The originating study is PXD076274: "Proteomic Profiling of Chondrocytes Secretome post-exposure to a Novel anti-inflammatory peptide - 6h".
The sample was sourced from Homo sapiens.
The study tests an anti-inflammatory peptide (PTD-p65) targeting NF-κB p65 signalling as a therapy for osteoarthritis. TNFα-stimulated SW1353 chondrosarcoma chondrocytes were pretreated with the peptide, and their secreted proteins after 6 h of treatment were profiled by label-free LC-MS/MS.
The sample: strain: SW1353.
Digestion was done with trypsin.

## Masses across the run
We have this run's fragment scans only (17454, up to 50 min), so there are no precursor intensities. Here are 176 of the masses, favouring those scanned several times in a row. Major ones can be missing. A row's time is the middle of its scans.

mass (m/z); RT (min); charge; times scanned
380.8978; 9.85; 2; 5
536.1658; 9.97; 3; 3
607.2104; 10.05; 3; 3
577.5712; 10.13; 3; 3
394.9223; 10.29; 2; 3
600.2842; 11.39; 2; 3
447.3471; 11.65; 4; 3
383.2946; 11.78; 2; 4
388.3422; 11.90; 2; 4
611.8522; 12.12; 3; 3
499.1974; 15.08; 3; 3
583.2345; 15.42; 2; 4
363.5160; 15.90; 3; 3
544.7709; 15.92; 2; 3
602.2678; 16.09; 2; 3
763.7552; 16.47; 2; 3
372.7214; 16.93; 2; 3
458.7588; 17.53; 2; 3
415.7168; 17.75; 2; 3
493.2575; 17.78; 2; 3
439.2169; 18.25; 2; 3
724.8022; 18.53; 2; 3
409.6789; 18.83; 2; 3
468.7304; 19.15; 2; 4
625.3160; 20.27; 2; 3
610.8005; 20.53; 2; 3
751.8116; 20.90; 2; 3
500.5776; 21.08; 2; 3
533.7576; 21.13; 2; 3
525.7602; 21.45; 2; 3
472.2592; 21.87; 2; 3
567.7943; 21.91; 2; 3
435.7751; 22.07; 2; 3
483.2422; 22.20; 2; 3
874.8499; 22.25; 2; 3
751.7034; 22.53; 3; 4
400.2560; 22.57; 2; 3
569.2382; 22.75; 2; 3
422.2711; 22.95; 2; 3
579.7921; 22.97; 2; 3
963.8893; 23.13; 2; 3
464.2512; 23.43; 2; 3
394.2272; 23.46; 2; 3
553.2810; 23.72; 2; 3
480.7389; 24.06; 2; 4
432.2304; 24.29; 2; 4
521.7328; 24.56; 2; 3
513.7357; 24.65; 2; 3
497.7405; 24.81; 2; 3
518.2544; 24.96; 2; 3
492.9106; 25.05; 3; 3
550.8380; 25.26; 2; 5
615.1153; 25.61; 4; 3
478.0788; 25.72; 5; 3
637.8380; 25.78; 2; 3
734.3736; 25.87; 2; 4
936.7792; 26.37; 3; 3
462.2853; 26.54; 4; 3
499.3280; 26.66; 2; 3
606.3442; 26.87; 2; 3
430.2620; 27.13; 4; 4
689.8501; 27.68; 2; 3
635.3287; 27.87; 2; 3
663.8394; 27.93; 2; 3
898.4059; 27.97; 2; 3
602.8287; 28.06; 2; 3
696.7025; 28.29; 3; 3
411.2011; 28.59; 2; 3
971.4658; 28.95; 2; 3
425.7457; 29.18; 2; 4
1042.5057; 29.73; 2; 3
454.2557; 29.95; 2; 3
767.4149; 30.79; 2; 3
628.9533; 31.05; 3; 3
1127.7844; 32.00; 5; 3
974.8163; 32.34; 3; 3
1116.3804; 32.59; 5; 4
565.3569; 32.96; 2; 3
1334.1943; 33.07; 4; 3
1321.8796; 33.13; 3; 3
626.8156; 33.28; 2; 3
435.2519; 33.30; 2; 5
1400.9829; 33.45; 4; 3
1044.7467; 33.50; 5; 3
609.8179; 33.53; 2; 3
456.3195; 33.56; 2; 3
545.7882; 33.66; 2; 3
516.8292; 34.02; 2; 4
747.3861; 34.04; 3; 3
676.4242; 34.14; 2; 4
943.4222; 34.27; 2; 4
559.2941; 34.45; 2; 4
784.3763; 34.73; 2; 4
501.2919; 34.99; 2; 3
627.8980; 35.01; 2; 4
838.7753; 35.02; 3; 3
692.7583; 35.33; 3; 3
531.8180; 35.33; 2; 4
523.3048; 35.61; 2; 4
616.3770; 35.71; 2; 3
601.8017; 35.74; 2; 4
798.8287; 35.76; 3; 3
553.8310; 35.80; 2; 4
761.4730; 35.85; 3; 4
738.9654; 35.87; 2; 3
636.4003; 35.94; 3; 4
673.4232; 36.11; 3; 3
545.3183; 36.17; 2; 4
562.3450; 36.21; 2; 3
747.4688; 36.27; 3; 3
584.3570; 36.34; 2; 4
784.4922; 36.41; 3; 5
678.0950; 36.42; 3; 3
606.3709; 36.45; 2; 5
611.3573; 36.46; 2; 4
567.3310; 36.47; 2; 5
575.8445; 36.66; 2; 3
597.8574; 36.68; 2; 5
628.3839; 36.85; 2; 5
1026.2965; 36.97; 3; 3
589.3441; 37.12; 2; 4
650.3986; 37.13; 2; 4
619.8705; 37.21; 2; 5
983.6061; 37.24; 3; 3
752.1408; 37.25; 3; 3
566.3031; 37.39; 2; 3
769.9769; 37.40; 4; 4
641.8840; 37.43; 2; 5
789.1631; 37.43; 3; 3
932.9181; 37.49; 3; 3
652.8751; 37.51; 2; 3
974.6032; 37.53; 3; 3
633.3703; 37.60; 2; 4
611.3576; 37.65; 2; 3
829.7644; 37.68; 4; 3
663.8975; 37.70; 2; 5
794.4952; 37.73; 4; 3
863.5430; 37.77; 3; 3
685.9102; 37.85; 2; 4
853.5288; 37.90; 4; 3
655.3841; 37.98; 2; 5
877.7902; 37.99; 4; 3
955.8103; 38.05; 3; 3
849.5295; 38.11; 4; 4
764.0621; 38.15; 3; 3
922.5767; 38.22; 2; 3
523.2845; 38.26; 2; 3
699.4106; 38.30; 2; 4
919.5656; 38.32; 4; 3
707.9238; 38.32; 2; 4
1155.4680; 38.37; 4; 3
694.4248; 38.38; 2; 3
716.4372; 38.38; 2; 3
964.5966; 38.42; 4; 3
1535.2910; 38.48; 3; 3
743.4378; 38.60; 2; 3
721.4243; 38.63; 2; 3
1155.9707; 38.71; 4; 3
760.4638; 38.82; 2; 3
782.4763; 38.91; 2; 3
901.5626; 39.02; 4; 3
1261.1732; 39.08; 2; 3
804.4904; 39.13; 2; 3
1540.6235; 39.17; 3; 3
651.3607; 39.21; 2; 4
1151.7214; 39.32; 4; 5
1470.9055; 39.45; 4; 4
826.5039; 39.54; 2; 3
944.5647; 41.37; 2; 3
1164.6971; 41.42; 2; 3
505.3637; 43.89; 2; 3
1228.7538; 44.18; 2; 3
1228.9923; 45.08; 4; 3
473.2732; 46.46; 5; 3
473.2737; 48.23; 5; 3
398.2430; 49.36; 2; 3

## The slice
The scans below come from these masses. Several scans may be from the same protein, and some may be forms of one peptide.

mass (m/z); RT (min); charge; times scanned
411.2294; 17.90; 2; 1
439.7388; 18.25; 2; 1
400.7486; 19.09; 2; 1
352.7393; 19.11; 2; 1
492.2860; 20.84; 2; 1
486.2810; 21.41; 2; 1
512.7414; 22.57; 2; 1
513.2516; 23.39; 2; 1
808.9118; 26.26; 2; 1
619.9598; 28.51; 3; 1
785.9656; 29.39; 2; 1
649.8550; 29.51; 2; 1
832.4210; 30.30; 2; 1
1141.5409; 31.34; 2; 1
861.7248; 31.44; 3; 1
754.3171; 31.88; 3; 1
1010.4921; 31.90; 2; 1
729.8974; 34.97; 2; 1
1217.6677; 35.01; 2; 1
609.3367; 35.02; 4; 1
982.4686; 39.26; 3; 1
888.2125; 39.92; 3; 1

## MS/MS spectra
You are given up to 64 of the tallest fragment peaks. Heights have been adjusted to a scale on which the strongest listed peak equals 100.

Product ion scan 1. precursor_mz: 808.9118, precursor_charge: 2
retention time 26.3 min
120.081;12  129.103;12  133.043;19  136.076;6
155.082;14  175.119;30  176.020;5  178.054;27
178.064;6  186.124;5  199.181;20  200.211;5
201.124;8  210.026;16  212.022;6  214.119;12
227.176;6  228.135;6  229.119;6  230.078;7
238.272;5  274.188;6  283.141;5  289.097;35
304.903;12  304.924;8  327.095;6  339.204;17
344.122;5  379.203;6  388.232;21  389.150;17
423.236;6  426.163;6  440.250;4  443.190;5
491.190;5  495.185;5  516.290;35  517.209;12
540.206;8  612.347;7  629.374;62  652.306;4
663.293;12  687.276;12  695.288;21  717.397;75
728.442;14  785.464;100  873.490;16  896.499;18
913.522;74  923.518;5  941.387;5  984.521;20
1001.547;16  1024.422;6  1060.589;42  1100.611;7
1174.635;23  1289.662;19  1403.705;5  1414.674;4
Annotation: 175.12: y1+ +R, 274.19: y2+ +V, 388.23: y3+ +N, 516.29: y4+ +Q, 629.37: y5+ +L, 728.44: y6+ +V, 785.46: y7+ +G, 913.52: y8+ +Q, 1060.59: y9+ +F, 1174.64: y10+ +N, 1289.66: y11+ +D, 1403.71: y12+ +N, 214.12: b3+ +GGV, 443.19: b5+ +ND, 612.35: y5-NH3+, 896.50: y8-NH3+, 426.16: b5-NH3+, 540.21: b6-NH3+, 687.28: b7-NH3+, 186.12: a3+, 230.08: internal-ND, 344.12: internal-NDN, 491.19: internal-NDNF, 120.08: imm F
ID: GGVNDNFQGVLQNVR [0.99]
Source protein: Thrombospondin-1 (THBS1, P07996)

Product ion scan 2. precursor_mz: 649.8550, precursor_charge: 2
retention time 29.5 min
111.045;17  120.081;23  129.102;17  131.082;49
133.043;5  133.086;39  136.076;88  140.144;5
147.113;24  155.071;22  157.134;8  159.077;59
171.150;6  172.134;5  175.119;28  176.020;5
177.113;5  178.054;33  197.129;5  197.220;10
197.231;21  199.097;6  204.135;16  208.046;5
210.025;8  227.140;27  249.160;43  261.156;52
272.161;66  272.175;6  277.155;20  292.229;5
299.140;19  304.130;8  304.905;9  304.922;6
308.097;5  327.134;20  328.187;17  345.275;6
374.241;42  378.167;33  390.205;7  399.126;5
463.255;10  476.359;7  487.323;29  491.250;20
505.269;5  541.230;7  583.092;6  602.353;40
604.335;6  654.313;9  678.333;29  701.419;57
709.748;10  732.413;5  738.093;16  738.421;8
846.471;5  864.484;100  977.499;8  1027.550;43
Annotation: 147.11: y1+ +K, 204.14: y2+ +G, 261.16: y3+ +G, 374.24: y4+ +I, 487.32: y5+ +L, 602.35: y6+ +D, 701.42: y7+ +V, 864.48: y8+ +Y, 1027.55: y9+ +Y, 159.08: b2+ +SA, 272.16: b3+ +L, 129.10: y1-H2O+, 846.47: y8-H2O+, 505.27: y9-H2O++, 131.08: a2+, 249.16: internal-LY-CO, 277.16: internal-LY, 299.14: internal-YY-CO, 327.13: internal-YY, 328.19: internal-VDL, 378.17: internal-YVD, 491.25: internal-YVDL, 541.23: internal-YYVD, 136.08: imm Y
ID: SALYYVDLIGGK [0.99]
Source protein: Acylamino-acid-releasing enzyme (APEH, P13798)

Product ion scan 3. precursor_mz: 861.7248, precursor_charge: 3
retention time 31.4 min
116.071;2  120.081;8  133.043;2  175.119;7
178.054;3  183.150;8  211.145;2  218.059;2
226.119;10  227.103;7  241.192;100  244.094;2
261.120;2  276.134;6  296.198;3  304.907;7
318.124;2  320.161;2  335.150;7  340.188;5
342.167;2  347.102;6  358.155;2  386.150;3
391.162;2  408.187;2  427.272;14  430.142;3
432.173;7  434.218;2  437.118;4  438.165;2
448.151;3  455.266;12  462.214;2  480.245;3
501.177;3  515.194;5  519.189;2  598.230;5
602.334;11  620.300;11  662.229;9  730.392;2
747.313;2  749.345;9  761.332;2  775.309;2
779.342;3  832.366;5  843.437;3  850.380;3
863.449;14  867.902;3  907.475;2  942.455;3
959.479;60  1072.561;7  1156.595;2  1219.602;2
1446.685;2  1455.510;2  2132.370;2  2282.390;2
Annotation: 175.12: y1+ +R, 335.15: y2+ +C[Carbamidomethyl], 434.22: y3+ +V, 620.30: y4+ +W, 749.35: y5+ +E, 959.48: y7+ +PI, 480.25: y7++, 1072.56: y8+ +I, 1219.60: y9+ +M[Oxidation], 218.06: b2+ +C[Carbamidomethyl]G, 347.10: b3+ +E, 448.15: b4+ +T, 519.19: b5+ +A, 779.34: b7+ +FI, 850.38: b8+ +A, 318.12: y2-NH3+, 942.46: y7-NH3+, 430.14: b4-H2O+, 501.18: b5-H2O+, 761.33: b7-H2O+, 832.37: b8-H2O+, 133.04: a1+, 320.16: internal-TAF, 340.19: internal-PIE, 386.15: internal-PQC[Carbamidomethyl], 437.12: internal-C[Carbamidomethyl]EM[Oxidation], 515.19: internal-PQC[Carbamidomethyl]E, 662.23: internal-PQC[Carbamidomethyl]EM[Oxidation], 775.31: internal-PQC[Carbamidomethyl]EM[Oxidation]I, 120.08: imm F
ID: C[Carbamidomethyl]GETAFIAPQC[Carbamidomethyl]EM[Oxidation]IPIEWVC[Carbamidomethyl]R [0.99]
Source protein: Bifunctional phosphoribosylaminoimidazole carboxylase/phosphoribosylaminoimidazole succinocarboxamide synthetase (PAICS, P22234)

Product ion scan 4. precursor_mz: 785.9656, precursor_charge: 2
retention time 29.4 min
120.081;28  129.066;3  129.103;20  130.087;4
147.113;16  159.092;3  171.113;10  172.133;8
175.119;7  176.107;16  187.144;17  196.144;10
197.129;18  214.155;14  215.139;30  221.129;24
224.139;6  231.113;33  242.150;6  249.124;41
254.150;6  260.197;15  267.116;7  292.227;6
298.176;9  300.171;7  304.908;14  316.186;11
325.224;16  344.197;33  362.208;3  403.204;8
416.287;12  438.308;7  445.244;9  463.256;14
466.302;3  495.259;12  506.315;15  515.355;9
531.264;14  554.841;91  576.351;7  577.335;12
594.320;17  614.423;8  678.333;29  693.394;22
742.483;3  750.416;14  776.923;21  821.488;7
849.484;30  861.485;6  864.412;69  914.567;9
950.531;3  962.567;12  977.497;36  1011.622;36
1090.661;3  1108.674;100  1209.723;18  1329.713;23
Annotation: 147.11: y1+ +K, 260.20: y2+ +L, 416.29: y4+ +GV, 515.36: y5+ +V, 614.42: y6+ +V, 742.48: y7+ +Q, 914.57: y9+ +TA, 1011.62: y10+ +P, 506.32: y10++, 1108.67: y11+ +P, 554.84: y11++, 1209.72: y12+ +T, 249.12: b2+ +FT, 362.21: b3+ +I, 463.26: b4+ +T, 129.10: y1-H2O+, 130.09: y1-NH3+, 1090.66: y11-H2O+, 231.11: b2-H2O+, 344.20: b3-H2O+, 445.24: b4-H2O+, 221.13: a2+, 187.14: internal-TI-CO, 197.13: internal-TI-H2O, 215.14: internal-TI, 298.18: internal-TIT-H2O, 316.19: internal-TIT, 495.26: internal-PPTAQ, 120.08: imm F
ID: FTITPPTAQVVGVLK [0.99]
Source protein: F-actin-capping protein subunit alpha-1 (CAPZA1, P52907)

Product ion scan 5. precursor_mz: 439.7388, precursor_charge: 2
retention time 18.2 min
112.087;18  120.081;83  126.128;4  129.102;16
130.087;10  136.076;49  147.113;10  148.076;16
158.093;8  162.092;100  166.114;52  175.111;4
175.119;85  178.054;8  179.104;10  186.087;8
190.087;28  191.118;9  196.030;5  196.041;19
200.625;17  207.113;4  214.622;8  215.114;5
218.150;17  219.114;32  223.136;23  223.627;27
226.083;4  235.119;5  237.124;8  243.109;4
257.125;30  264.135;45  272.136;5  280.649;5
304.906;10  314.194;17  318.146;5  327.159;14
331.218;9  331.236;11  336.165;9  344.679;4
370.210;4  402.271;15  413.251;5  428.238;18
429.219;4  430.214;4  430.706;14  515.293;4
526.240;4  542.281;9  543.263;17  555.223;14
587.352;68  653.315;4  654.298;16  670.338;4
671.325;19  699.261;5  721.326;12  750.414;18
Annotation: 147.11: y1+ +K, 218.15: y2+ +A, 331.24: y3+ +L, 402.27: y4+ +A, 587.35: y6+ +GQ, 750.41: y7+ +Y, 129.10: y1-H2O+, 130.09: y1-NH3+, 264.14: a2+, 257.13: internal-GQA, 370.21: internal-GQAL, 136.08: imm Y
ID: [Carbamidomethyl]-AYGQALAK [0.85]; or other [0.15]
Source protein: Transketolase (TKT, P29401)

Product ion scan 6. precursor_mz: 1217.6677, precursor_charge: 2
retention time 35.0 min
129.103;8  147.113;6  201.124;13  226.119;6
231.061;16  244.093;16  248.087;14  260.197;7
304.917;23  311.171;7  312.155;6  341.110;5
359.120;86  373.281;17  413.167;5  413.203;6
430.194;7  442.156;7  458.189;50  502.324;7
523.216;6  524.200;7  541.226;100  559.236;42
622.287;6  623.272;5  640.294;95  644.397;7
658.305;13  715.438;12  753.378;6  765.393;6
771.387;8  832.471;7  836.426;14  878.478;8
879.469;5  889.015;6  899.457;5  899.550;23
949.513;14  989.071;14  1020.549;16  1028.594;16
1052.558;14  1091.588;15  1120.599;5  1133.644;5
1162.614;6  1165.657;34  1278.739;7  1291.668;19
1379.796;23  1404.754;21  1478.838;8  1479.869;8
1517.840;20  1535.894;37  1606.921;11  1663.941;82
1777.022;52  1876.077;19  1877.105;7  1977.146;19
Annotation: 147.11: y1+ +K, 260.20: y2+ +L, 373.28: y3+ +L, 502.32: y4+ +E, 644.40: y6+ +AA, 715.44: y7+ +A, 899.55: y9+ +AL, 1028.59: y10+ +E, 1165.66: y11+ +H, 1278.74: y12+ +L, 1379.80: y13+ +T, 1535.89: y15+ +GV, 1606.92: y16+ +A, 1663.94: y17+ +G, 832.47: y17++, 1777.02: y18+ +I, 889.02: y18++, 1876.08: y19+ +V, 1977.15: y20+ +T, 989.07: y20++, 231.06: b2+ +DD, 359.12: b3+ +Q, 458.19: b4+ +V, 559.24: b5+ +T, 658.31: b6+ +V, 771.39: b7+ +I, 899.46: b9+ +GA, 129.10: y1-H2O+, 341.11: b3-H2O+, 541.23: b5-H2O+, 640.29: b6-H2O+, 753.38: b7-H2O+, 430.19: a4+, 201.12: internal-VT, 244.09: internal-DQ
ID: DDQVTVIGAGVTLHEALAAAELLK [0.99]
Source protein: Transketolase (TKT, P29401)

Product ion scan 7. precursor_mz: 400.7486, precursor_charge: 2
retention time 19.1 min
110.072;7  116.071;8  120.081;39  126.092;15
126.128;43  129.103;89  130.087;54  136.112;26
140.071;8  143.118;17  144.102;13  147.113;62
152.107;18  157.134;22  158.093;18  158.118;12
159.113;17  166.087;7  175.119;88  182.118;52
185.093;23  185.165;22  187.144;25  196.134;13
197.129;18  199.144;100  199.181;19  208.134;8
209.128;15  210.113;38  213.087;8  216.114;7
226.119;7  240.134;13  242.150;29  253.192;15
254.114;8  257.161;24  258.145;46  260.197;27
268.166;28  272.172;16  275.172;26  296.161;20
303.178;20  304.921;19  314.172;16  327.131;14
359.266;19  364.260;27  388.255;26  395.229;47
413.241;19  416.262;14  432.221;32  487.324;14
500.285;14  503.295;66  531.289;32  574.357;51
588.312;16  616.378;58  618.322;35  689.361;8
Annotation: 147.11: y1+ +K, 275.17: y2+ +Q, 388.26: y3+ +I, 487.32: y4+ +V, 314.17: b3+ +LAE, 413.24: b4+ +V, 129.10: y1-H2O+, 130.09: y1-NH3+, 257.16: y2-H2O+, 258.15: y2-NH3+, 296.16: b3-H2O+, 395.23: b4-H2O+, 157.13: a2+
ID: LAEVIQK [0.98]
Source protein: Aldehyde dehydrogenase family 16 member A1 (ALDH16A1, Q8IZ83)

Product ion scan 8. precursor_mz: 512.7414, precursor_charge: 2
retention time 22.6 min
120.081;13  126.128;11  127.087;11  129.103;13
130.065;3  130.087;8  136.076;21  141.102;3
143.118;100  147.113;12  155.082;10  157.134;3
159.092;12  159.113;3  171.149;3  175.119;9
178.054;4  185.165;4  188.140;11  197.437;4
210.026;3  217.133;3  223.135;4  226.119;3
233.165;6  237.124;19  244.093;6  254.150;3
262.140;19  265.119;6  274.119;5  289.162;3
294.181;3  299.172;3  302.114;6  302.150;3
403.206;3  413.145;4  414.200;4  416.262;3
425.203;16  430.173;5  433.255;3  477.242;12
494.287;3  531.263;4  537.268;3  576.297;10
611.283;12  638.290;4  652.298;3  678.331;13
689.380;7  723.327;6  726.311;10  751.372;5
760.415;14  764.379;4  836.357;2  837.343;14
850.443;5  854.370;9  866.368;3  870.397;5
Annotation: 147.11: y1+ +K, 294.18: y2+ +F, 537.27: y4+ +EN, 652.30: y5+ +D, 723.33: y6+ +A, 870.40: y7+ +F, 155.08: b2+ +GP, 302.15: b3+ +F, 129.10: y1-H2O+, 130.09: y1-NH3+, 127.09: a2+, 120.08: imm F
ID: GPFADENFK [0.90]
Source protein: Peptidyl-prolyl cis-trans isomerase H (PPIH, O43447)

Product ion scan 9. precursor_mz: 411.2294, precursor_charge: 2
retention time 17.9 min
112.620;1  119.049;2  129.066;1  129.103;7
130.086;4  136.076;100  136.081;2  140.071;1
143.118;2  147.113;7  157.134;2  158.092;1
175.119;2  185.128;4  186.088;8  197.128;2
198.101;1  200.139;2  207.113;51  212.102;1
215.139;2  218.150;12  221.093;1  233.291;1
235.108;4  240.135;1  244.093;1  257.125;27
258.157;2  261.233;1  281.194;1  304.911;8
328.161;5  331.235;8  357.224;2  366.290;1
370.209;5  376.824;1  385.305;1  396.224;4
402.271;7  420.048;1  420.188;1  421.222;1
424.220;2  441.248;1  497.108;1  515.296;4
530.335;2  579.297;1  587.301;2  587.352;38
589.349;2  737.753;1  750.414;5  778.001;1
Against scan 5, the neutral mass is about 57.02 Da lighter. Shared peaks include scan 5's y1+, y2+, y3+, y4+, y6+ and y7+.
Annotation: 147.11: y1+ +K, 218.15: y2+ +A, 331.24: y3+ +L, 402.27: y4+ +A, 530.34: y5+ +Q, 587.35: y6+ +G, 750.41: y7+ +Y, 235.11: b2+ +AY, 420.19: b4+ +GQ, 129.10: y1-H2O+, 130.09: y1-NH3+, 200.14: y2-H2O+, 207.11: a2+, 157.13: internal-AL-CO, 158.09: internal-GQ-CO, 185.13: internal-AL, 186.09: internal-GQ, 221.09: internal-YG, 257.13: internal-GQA, 370.21: internal-GQAL, 136.08: imm Y
ID: AYGQALAK [0.99]
Source protein: Transketolase (TKT, P29401)

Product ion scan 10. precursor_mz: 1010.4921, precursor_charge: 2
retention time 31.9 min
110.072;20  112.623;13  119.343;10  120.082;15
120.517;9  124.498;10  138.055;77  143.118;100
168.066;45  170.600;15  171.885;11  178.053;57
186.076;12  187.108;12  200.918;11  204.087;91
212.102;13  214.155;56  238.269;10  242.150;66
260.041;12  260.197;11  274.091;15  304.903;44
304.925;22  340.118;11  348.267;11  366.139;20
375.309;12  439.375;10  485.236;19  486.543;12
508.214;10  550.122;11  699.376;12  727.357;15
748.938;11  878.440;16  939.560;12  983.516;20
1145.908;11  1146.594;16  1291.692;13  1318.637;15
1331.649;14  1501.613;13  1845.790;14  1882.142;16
Annotation: 260.20: y2+ +IK, 699.38: y5+ +YFE, 983.52: y8+ +GIN, 1146.59: y9+ +Y, 242.15: b2+ +[Carbamidomethyl]-IA, 485.24: b4+ +QD, 727.36: b6+ +LE, 143.12: a1+, 214.16: a2+, 120.08: imm F
ID: [Carbamidomethyl]-IAQDLEM[Oxidation]YGINYFEIK [0.35]; or other [0.65]
Source protein: Ezrin (EZR, P15311), if the peptide is right

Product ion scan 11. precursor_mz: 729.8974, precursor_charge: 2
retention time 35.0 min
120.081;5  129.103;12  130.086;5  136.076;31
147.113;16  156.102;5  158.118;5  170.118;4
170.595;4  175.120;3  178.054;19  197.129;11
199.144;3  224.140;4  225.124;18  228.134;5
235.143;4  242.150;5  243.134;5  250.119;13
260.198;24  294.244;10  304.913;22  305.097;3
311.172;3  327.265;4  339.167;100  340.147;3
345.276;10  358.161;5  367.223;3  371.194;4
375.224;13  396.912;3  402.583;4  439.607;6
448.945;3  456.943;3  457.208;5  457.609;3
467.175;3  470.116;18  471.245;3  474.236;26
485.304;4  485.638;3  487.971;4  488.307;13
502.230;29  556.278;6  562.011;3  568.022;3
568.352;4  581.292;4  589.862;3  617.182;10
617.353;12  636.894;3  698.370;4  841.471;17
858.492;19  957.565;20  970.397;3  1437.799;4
Annotation: 147.11: y1+ +K, 260.20: y2+ +I, 375.22: y3+ +D, 488.31: y4+ +I, 617.35: y5+ +E, 858.49: y7+ +QL, 957.57: y8+ +V, 225.12: b2+ +[Gln->pyro-Glu]-QL, 339.17: b3+ +N, 502.23: b4+ +Y, 129.10: y1-H2O+, 130.09: y1-NH3+, 841.47: y7-NH3+, 197.13: a2+, 311.17: a3+, 474.24: a4+, 228.13: internal-LN, 242.15: internal-QL, 243.13: internal-LE, 358.16: internal-EID, 371.19: internal-QLE, 471.25: internal-LEID, 136.08: imm Y
ID: [Gln->pyro-Glu]-QLNYVQLEIDIK [0.99]
Source protein: Twinfilin-1 (TWF1, Q12792)

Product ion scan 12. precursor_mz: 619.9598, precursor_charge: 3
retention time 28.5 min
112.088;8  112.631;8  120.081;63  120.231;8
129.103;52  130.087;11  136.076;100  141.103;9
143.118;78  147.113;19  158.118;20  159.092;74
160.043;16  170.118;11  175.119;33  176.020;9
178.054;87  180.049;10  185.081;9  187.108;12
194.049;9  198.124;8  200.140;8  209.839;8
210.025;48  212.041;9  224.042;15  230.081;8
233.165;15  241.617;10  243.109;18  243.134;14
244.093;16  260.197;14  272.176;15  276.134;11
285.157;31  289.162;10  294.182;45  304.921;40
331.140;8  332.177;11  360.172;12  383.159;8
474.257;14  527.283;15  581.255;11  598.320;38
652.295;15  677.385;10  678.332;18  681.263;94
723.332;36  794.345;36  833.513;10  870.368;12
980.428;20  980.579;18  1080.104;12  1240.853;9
Annotation: 147.11: y1+ +K, 294.18: y2+ +F, 581.26: y5+ +DGD, 652.30: y6+ +A, 723.33: y7+ +A, 870.37: y8+ +M[Oxidation], 285.16: b2+ +[Carbamidomethyl]-LN, 527.28: b4+ +LE, 598.32: b5+ +A, 129.10: y1-H2O+, 130.09: y1-NH3+, 143.12: a1+, 244.09: internal-ADG, 120.08: imm F, 136.08: imm Y
ID: [Carbamidomethyl]-LNLEAINYM[Oxidation]AADGDFK [0.75]; or other [0.25]
Source protein: Galectin-1 (LGALS1, P09382), if the peptide is right

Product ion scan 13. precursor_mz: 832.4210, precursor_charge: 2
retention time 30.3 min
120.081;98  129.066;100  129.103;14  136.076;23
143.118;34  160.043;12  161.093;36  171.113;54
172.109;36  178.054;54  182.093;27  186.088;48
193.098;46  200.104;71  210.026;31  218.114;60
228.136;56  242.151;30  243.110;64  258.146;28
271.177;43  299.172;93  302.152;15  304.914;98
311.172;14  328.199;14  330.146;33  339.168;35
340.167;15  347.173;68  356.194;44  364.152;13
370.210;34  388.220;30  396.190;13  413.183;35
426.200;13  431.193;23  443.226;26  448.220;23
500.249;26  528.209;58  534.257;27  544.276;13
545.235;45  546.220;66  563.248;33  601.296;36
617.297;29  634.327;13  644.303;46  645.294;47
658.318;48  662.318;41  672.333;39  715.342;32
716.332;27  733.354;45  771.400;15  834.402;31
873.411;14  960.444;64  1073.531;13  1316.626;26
Annotation: 161.09: y2+ +AA, 218.11: y3+ +G, 388.22: y5+ +GL, 200.10: b2+ +QA, 347.17: b3+ +F, 448.22: b4+ +T, 563.25: b5+ +D, 662.32: b6+ +V, 733.35: b7+ +A, 834.40: b8+ +T, 182.09: b2-H2O+, 330.15: b3-NH3+, 431.19: b4-NH3+, 545.24: b5-H2O+, 546.22: b5-NH3+, 644.30: b6-H2O+, 645.29: b6-NH3+, 715.34: b7-H2O+, 716.33: b7-NH3+, 873.41: b9-H2O+, 960.44: b10-H2O+, 1073.53: b11-H2O+, 1316.63: b14-NH3+, 172.11: a2+, 129.07: internal-GA, 143.12: internal-VA-CO, 171.11: internal-VA, 186.09: internal-GQ, 228.14: internal-GLG, 242.15: internal-LGA, 243.11: internal-GQG, 258.15: internal-GSL, 299.17: internal-LGQ, 356.19: internal-LGQG, 364.15: internal-FTD, 120.08: imm F
ID: QAFTDVATGSLGQGLGAA [0.99]
Source protein: Transketolase (TKT, P29401)

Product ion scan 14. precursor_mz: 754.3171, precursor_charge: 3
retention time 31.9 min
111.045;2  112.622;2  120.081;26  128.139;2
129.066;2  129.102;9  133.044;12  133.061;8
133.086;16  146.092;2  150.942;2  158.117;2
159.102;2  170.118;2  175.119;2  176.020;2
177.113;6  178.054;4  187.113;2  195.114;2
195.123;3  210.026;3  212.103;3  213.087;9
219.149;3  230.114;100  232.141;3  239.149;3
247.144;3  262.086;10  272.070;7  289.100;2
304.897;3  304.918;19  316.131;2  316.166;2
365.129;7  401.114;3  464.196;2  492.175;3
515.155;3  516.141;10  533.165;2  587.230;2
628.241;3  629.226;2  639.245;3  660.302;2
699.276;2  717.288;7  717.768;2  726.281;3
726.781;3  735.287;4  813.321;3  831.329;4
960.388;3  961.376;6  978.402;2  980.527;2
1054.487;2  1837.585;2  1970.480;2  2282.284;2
Annotation: 133.06: y1+ +N, 230.11: y2+ +P, 289.10: b2+ +QC[Carbamidomethyl], 533.17: b4+ +ED, 717.29: b6+ +LA, 831.33: b7+ +N, 978.40: b8+ +F, 212.10: y2-H2O+, 213.09: y2-NH3+, 272.07: b2-NH3+, 401.11: b3-NH3+, 515.16: b4-H2O+, 516.14: b4-NH3+, 628.24: b5-H2O+, 629.23: b5-NH3+, 699.28: b6-H2O+, 813.32: b7-H2O+, 960.39: b8-H2O+, 961.38: b8-NH3+, 219.15: internal-VF-CO, 247.14: internal-VF, 262.09: internal-NM[Oxidation], 365.13: internal-FGC[Carbamidomethyl], 464.20: internal-VFGC[Carbamidomethyl], 492.18: internal-TENM[Oxidation], 120.08: imm F, 133.04: imm C(cam)
ID: QC[Carbamidomethyl]EDLANFTENM[Oxidation]VVFGC[Carbamidomethyl]PN [0.90]
Source protein: Complement C3 (C3, Q2UVX4, Bos taurus), a common contaminant

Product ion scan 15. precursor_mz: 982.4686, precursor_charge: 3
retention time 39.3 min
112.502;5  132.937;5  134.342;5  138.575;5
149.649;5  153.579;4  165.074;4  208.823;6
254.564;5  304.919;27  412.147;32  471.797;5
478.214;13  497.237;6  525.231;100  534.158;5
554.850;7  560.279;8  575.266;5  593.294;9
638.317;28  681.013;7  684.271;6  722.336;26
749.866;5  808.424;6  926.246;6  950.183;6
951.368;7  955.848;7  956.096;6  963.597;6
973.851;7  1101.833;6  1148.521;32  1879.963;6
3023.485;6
Annotation: 478.21: y4+, 722.34: y6+ +PF, 1148.52: y10+, 412.15: b4+, 525.23: b5+ +L, 638.32: b6+ +I, 808.42: b8+ +LG, 497.24: a5+
ID: [Gln->pyro-Glu]-QGENLILGFSIGGGIDQDPSQNPFSEDK [0.90]
Source protein: Tax1-binding protein 3 (TAX1BP3, O14907)

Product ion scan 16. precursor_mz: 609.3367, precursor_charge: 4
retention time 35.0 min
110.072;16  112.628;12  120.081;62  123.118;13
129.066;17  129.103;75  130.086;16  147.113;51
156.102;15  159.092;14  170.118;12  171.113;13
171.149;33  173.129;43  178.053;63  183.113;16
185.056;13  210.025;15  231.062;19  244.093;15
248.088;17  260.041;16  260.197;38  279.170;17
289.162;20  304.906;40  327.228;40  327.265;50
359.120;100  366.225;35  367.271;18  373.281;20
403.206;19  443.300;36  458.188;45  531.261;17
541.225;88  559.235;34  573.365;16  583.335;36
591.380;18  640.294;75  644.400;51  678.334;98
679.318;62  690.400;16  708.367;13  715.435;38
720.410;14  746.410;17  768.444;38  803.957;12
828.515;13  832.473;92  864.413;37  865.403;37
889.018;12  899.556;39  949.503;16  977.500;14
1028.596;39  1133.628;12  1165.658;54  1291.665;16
The same neutral mass as scan 6, at another charge and at about the same time. Shared peaks include scan 6's y3+, y6+, y7+, y9+, y10+, y11+, y17++ and y18++.
Annotation: 147.11: y1+ +K, 260.20: y2+ +L, 373.28: y3+ +L, 573.37: y5+ +AE, 644.40: y6+ +A, 715.44: y7+ +A, 828.52: y8+ +L, 899.56: y9+ +A, 1028.60: y10+ +E, 1165.66: y11+ +H, 583.34: y11++, 690.40: y13++ +TL, 768.44: y15++ +GV, 803.96: y16++ +A, 832.47: y17++ +G, 889.02: y18++ +I, 231.06: b2+ +DD, 359.12: b3+ +Q, 458.19: b4+ +V, 559.24: b5+ +T, 129.10: y1-H2O+, 130.09: y1-NH3+, 541.23: b5-H2O+, 640.29: b6-H2O+, 129.07: internal-GA, 171.11: internal-IG, 244.09: internal-DQ, 110.07: imm H
ID: DDQVTVIGAGVTLHEALAAAELLK [0.99]
Source protein: Transketolase (TKT, P29401)

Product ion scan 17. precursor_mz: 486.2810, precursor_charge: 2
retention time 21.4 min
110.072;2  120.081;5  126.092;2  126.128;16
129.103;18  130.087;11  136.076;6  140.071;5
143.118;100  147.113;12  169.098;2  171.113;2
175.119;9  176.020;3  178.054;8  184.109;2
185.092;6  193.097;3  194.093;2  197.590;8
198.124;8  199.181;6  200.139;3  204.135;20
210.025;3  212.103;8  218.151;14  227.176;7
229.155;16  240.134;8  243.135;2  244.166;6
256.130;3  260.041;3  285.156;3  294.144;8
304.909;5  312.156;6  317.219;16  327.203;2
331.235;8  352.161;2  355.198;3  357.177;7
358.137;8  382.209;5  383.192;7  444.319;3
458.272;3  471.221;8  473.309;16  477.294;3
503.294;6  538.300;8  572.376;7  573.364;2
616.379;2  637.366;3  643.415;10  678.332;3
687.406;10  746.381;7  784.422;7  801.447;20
Annotation: 147.11: y1+ +K, 218.15: y2+ +A, 331.24: y3+ +L, 444.32: y4+ +L, 573.36: y5+ +E, 687.41: y6+ +N, 801.45: y7+ +N, 171.11: b1+ +[Carbamidomethyl]-L, 285.16: b2+ +N, 129.10: y1-H2O+, 130.09: y1-NH3+, 200.14: y2-H2O+, 784.42: y7-NH3+, 143.12: a1+, 357.18: internal-NEL, 358.14: internal-NNE, 471.22: internal-NNEL
ID: [Carbamidomethyl]-LNNELLAK [0.90]
Source protein: Alpha-1-antiproteinase (SERPINA1, P34955, Bos taurus), a common contaminant

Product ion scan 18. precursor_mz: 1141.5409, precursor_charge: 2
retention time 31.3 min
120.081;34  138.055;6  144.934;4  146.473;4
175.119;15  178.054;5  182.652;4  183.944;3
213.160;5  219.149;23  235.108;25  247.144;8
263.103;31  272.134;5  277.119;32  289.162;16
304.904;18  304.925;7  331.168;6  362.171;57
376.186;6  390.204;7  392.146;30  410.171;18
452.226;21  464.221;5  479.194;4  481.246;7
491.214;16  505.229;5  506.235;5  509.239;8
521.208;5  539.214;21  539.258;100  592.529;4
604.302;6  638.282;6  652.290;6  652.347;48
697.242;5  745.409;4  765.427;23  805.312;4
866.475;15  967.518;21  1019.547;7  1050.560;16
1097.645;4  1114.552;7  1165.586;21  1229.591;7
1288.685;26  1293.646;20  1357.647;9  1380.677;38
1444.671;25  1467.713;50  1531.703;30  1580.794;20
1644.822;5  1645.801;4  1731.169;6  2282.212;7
Annotation: 175.12: y1+ +R, 289.16: y2+ +N, 452.23: y3+ +Y, 539.26: y4+ +S, 652.35: y5+ +L, 765.43: y6+ +L, 866.48: y7+ +T, 967.52: y8+ +T, 1114.55: y9+ +M[Oxidation], 1229.59: y10+ +D, 1357.65: y11+ +Q, 1444.67: y12+ +S, 1531.70: y13+ +S, 247.14: b2+ +VF, 362.17: b3+ +D, 509.24: b4+ +F, 638.28: b5+ +E, 272.13: y2-NH3+, 1050.56: y9-CH4SO+, 1165.59: y10-CH4SO+, 1293.65: y11-CH4SO+, 1380.68: y12-CH4SO+, 1467.71: y13-CH4SO+, 1580.79: y14-CH4SO+, 219.15: a2+, 481.25: a4+, 235.11: internal-FD-CO, 263.10: internal-FD, 277.12: internal-FE, 390.20: internal-FEL, 392.15: internal-DFE, 410.17: internal-FDF, 505.23: internal-DFEL, 539.21: internal-FDFE, 120.08: imm F
ID: VFDFELSSQDM[Oxidation]TTLLSYNR [0.99]
Source protein: Aldo-keto reductase family 1 member B1 (AKR1B1, P15121)

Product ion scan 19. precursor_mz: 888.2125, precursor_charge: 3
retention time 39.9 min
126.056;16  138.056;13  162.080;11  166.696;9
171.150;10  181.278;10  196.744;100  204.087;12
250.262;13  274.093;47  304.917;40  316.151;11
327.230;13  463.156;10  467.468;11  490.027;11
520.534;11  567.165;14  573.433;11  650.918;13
Annotation: nothing assigned
ID: no reliable match

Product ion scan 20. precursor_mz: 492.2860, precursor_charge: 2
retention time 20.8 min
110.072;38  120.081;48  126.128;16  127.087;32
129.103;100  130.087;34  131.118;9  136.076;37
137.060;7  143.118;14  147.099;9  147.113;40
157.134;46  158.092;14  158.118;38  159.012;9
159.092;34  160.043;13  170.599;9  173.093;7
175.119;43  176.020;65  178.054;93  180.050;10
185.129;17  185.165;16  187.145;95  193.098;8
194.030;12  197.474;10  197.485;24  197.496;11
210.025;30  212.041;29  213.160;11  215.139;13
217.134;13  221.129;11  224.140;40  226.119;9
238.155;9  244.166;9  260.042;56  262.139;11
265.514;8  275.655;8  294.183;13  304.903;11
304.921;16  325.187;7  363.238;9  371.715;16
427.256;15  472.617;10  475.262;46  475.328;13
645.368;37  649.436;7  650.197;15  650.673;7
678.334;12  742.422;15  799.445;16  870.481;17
Annotation: 175.12: y1+ +R, 475.26: y5+, 645.37: y7+ +GL, 742.42: y8+ +P, 371.72: y8++, 799.45: y9+ +G, 870.48: y10+ +A, 185.13: b2+ +IA, 158.09: y1-NH3+, 224.14: b3-H2O+, 157.13: a2+, 226.12: internal-AGP, 325.19: internal-GPGL
ID: IAGPGLGSGVR [0.95]
Source protein: Filamin-B (FLNB, O75369)

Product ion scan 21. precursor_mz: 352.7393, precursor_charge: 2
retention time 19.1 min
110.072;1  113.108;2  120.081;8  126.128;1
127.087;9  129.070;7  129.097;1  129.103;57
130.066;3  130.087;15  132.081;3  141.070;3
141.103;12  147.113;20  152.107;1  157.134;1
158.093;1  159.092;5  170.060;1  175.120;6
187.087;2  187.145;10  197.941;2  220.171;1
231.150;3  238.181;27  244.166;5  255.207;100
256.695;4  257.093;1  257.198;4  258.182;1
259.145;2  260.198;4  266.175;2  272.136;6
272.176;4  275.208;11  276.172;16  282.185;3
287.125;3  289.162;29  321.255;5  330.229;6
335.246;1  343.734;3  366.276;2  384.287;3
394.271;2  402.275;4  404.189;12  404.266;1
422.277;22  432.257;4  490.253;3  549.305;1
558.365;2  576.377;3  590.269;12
Annotation: nothing assigned
ID: no peptide assigned

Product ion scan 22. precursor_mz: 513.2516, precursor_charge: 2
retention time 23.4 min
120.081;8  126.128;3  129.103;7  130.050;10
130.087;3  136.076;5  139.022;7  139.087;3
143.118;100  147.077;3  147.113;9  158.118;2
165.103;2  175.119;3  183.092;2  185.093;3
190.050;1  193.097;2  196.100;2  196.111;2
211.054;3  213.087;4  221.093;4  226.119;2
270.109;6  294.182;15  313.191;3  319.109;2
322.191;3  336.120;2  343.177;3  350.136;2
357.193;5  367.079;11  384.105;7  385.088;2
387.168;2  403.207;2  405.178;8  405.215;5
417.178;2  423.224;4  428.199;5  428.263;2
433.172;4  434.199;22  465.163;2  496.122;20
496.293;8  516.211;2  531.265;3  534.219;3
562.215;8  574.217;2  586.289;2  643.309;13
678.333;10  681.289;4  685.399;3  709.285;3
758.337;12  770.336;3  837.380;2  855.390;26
Annotation: nothing assigned
ID: none found

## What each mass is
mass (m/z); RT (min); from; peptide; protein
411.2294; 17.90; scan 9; AYGQALAK; TKT
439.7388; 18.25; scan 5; [Carbamidomethyl]-AYGQALAK; TKT
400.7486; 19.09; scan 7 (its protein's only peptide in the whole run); LAEVIQK; ALDH16A1 (rests on one peptide)
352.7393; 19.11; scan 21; not assigned; -
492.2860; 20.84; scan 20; IAGPGLGSGVR; FLNB
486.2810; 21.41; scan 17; [Carbamidomethyl]-LNNELLAK; SERPINA1 of Bos taurus, a contaminant
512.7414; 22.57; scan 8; GPFADENFK; PPIH
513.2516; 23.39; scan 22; not assigned; -
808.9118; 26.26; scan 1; GGVNDNFQGVLQNVR; THBS1
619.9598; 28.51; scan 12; [Carbamidomethyl]-LNLEAINYM[Oxidation]AADGDFK (uncertain); LGALS1, if the peptide is right
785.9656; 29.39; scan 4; FTITPPTAQVVGVLK; CAPZA1
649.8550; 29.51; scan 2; SALYYVDLIGGK; APEH
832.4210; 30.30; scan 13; QAFTDVATGSLGQGLGAA; TKT
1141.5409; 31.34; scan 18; VFDFELSSQDM[Oxidation]TTLLSYNR; AKR1B1
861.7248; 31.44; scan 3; C[Carbamidomethyl]GETAFIAPQC[Carbamidomethyl]EM[Oxidation]IPIEWVC[Carbamidomethyl]R; PAICS
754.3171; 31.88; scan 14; QC[Carbamidomethyl]EDLANFTENM[Oxidation]VVFGC[Carbamidomethyl]PN; C3 of Bos taurus, a contaminant
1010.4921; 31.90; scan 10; [Carbamidomethyl]-IAQDLEM[Oxidation]YGINYFEIK (only a guess); EZR, if the peptide is right
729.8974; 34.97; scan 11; [Gln->pyro-Glu]-QLNYVQLEIDIK; TWF1
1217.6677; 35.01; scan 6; DDQVTVIGAGVTLHEALAAAELLK; TKT
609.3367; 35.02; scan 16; DDQVTVIGAGVTLHEALAAAELLK; TKT
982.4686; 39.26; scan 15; [Gln->pyro-Glu]-QGENLILGFSIGGGIDQDPSQNPFSEDK; TAX1BP3
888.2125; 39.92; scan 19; not assigned; -

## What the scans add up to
- Scans 5, 6, 9, 13 and 16: 3 peptides of Transketolase (TKT, P29401). These scans cover residues 115-132, 320-327 and 500-523 of its 623 residues.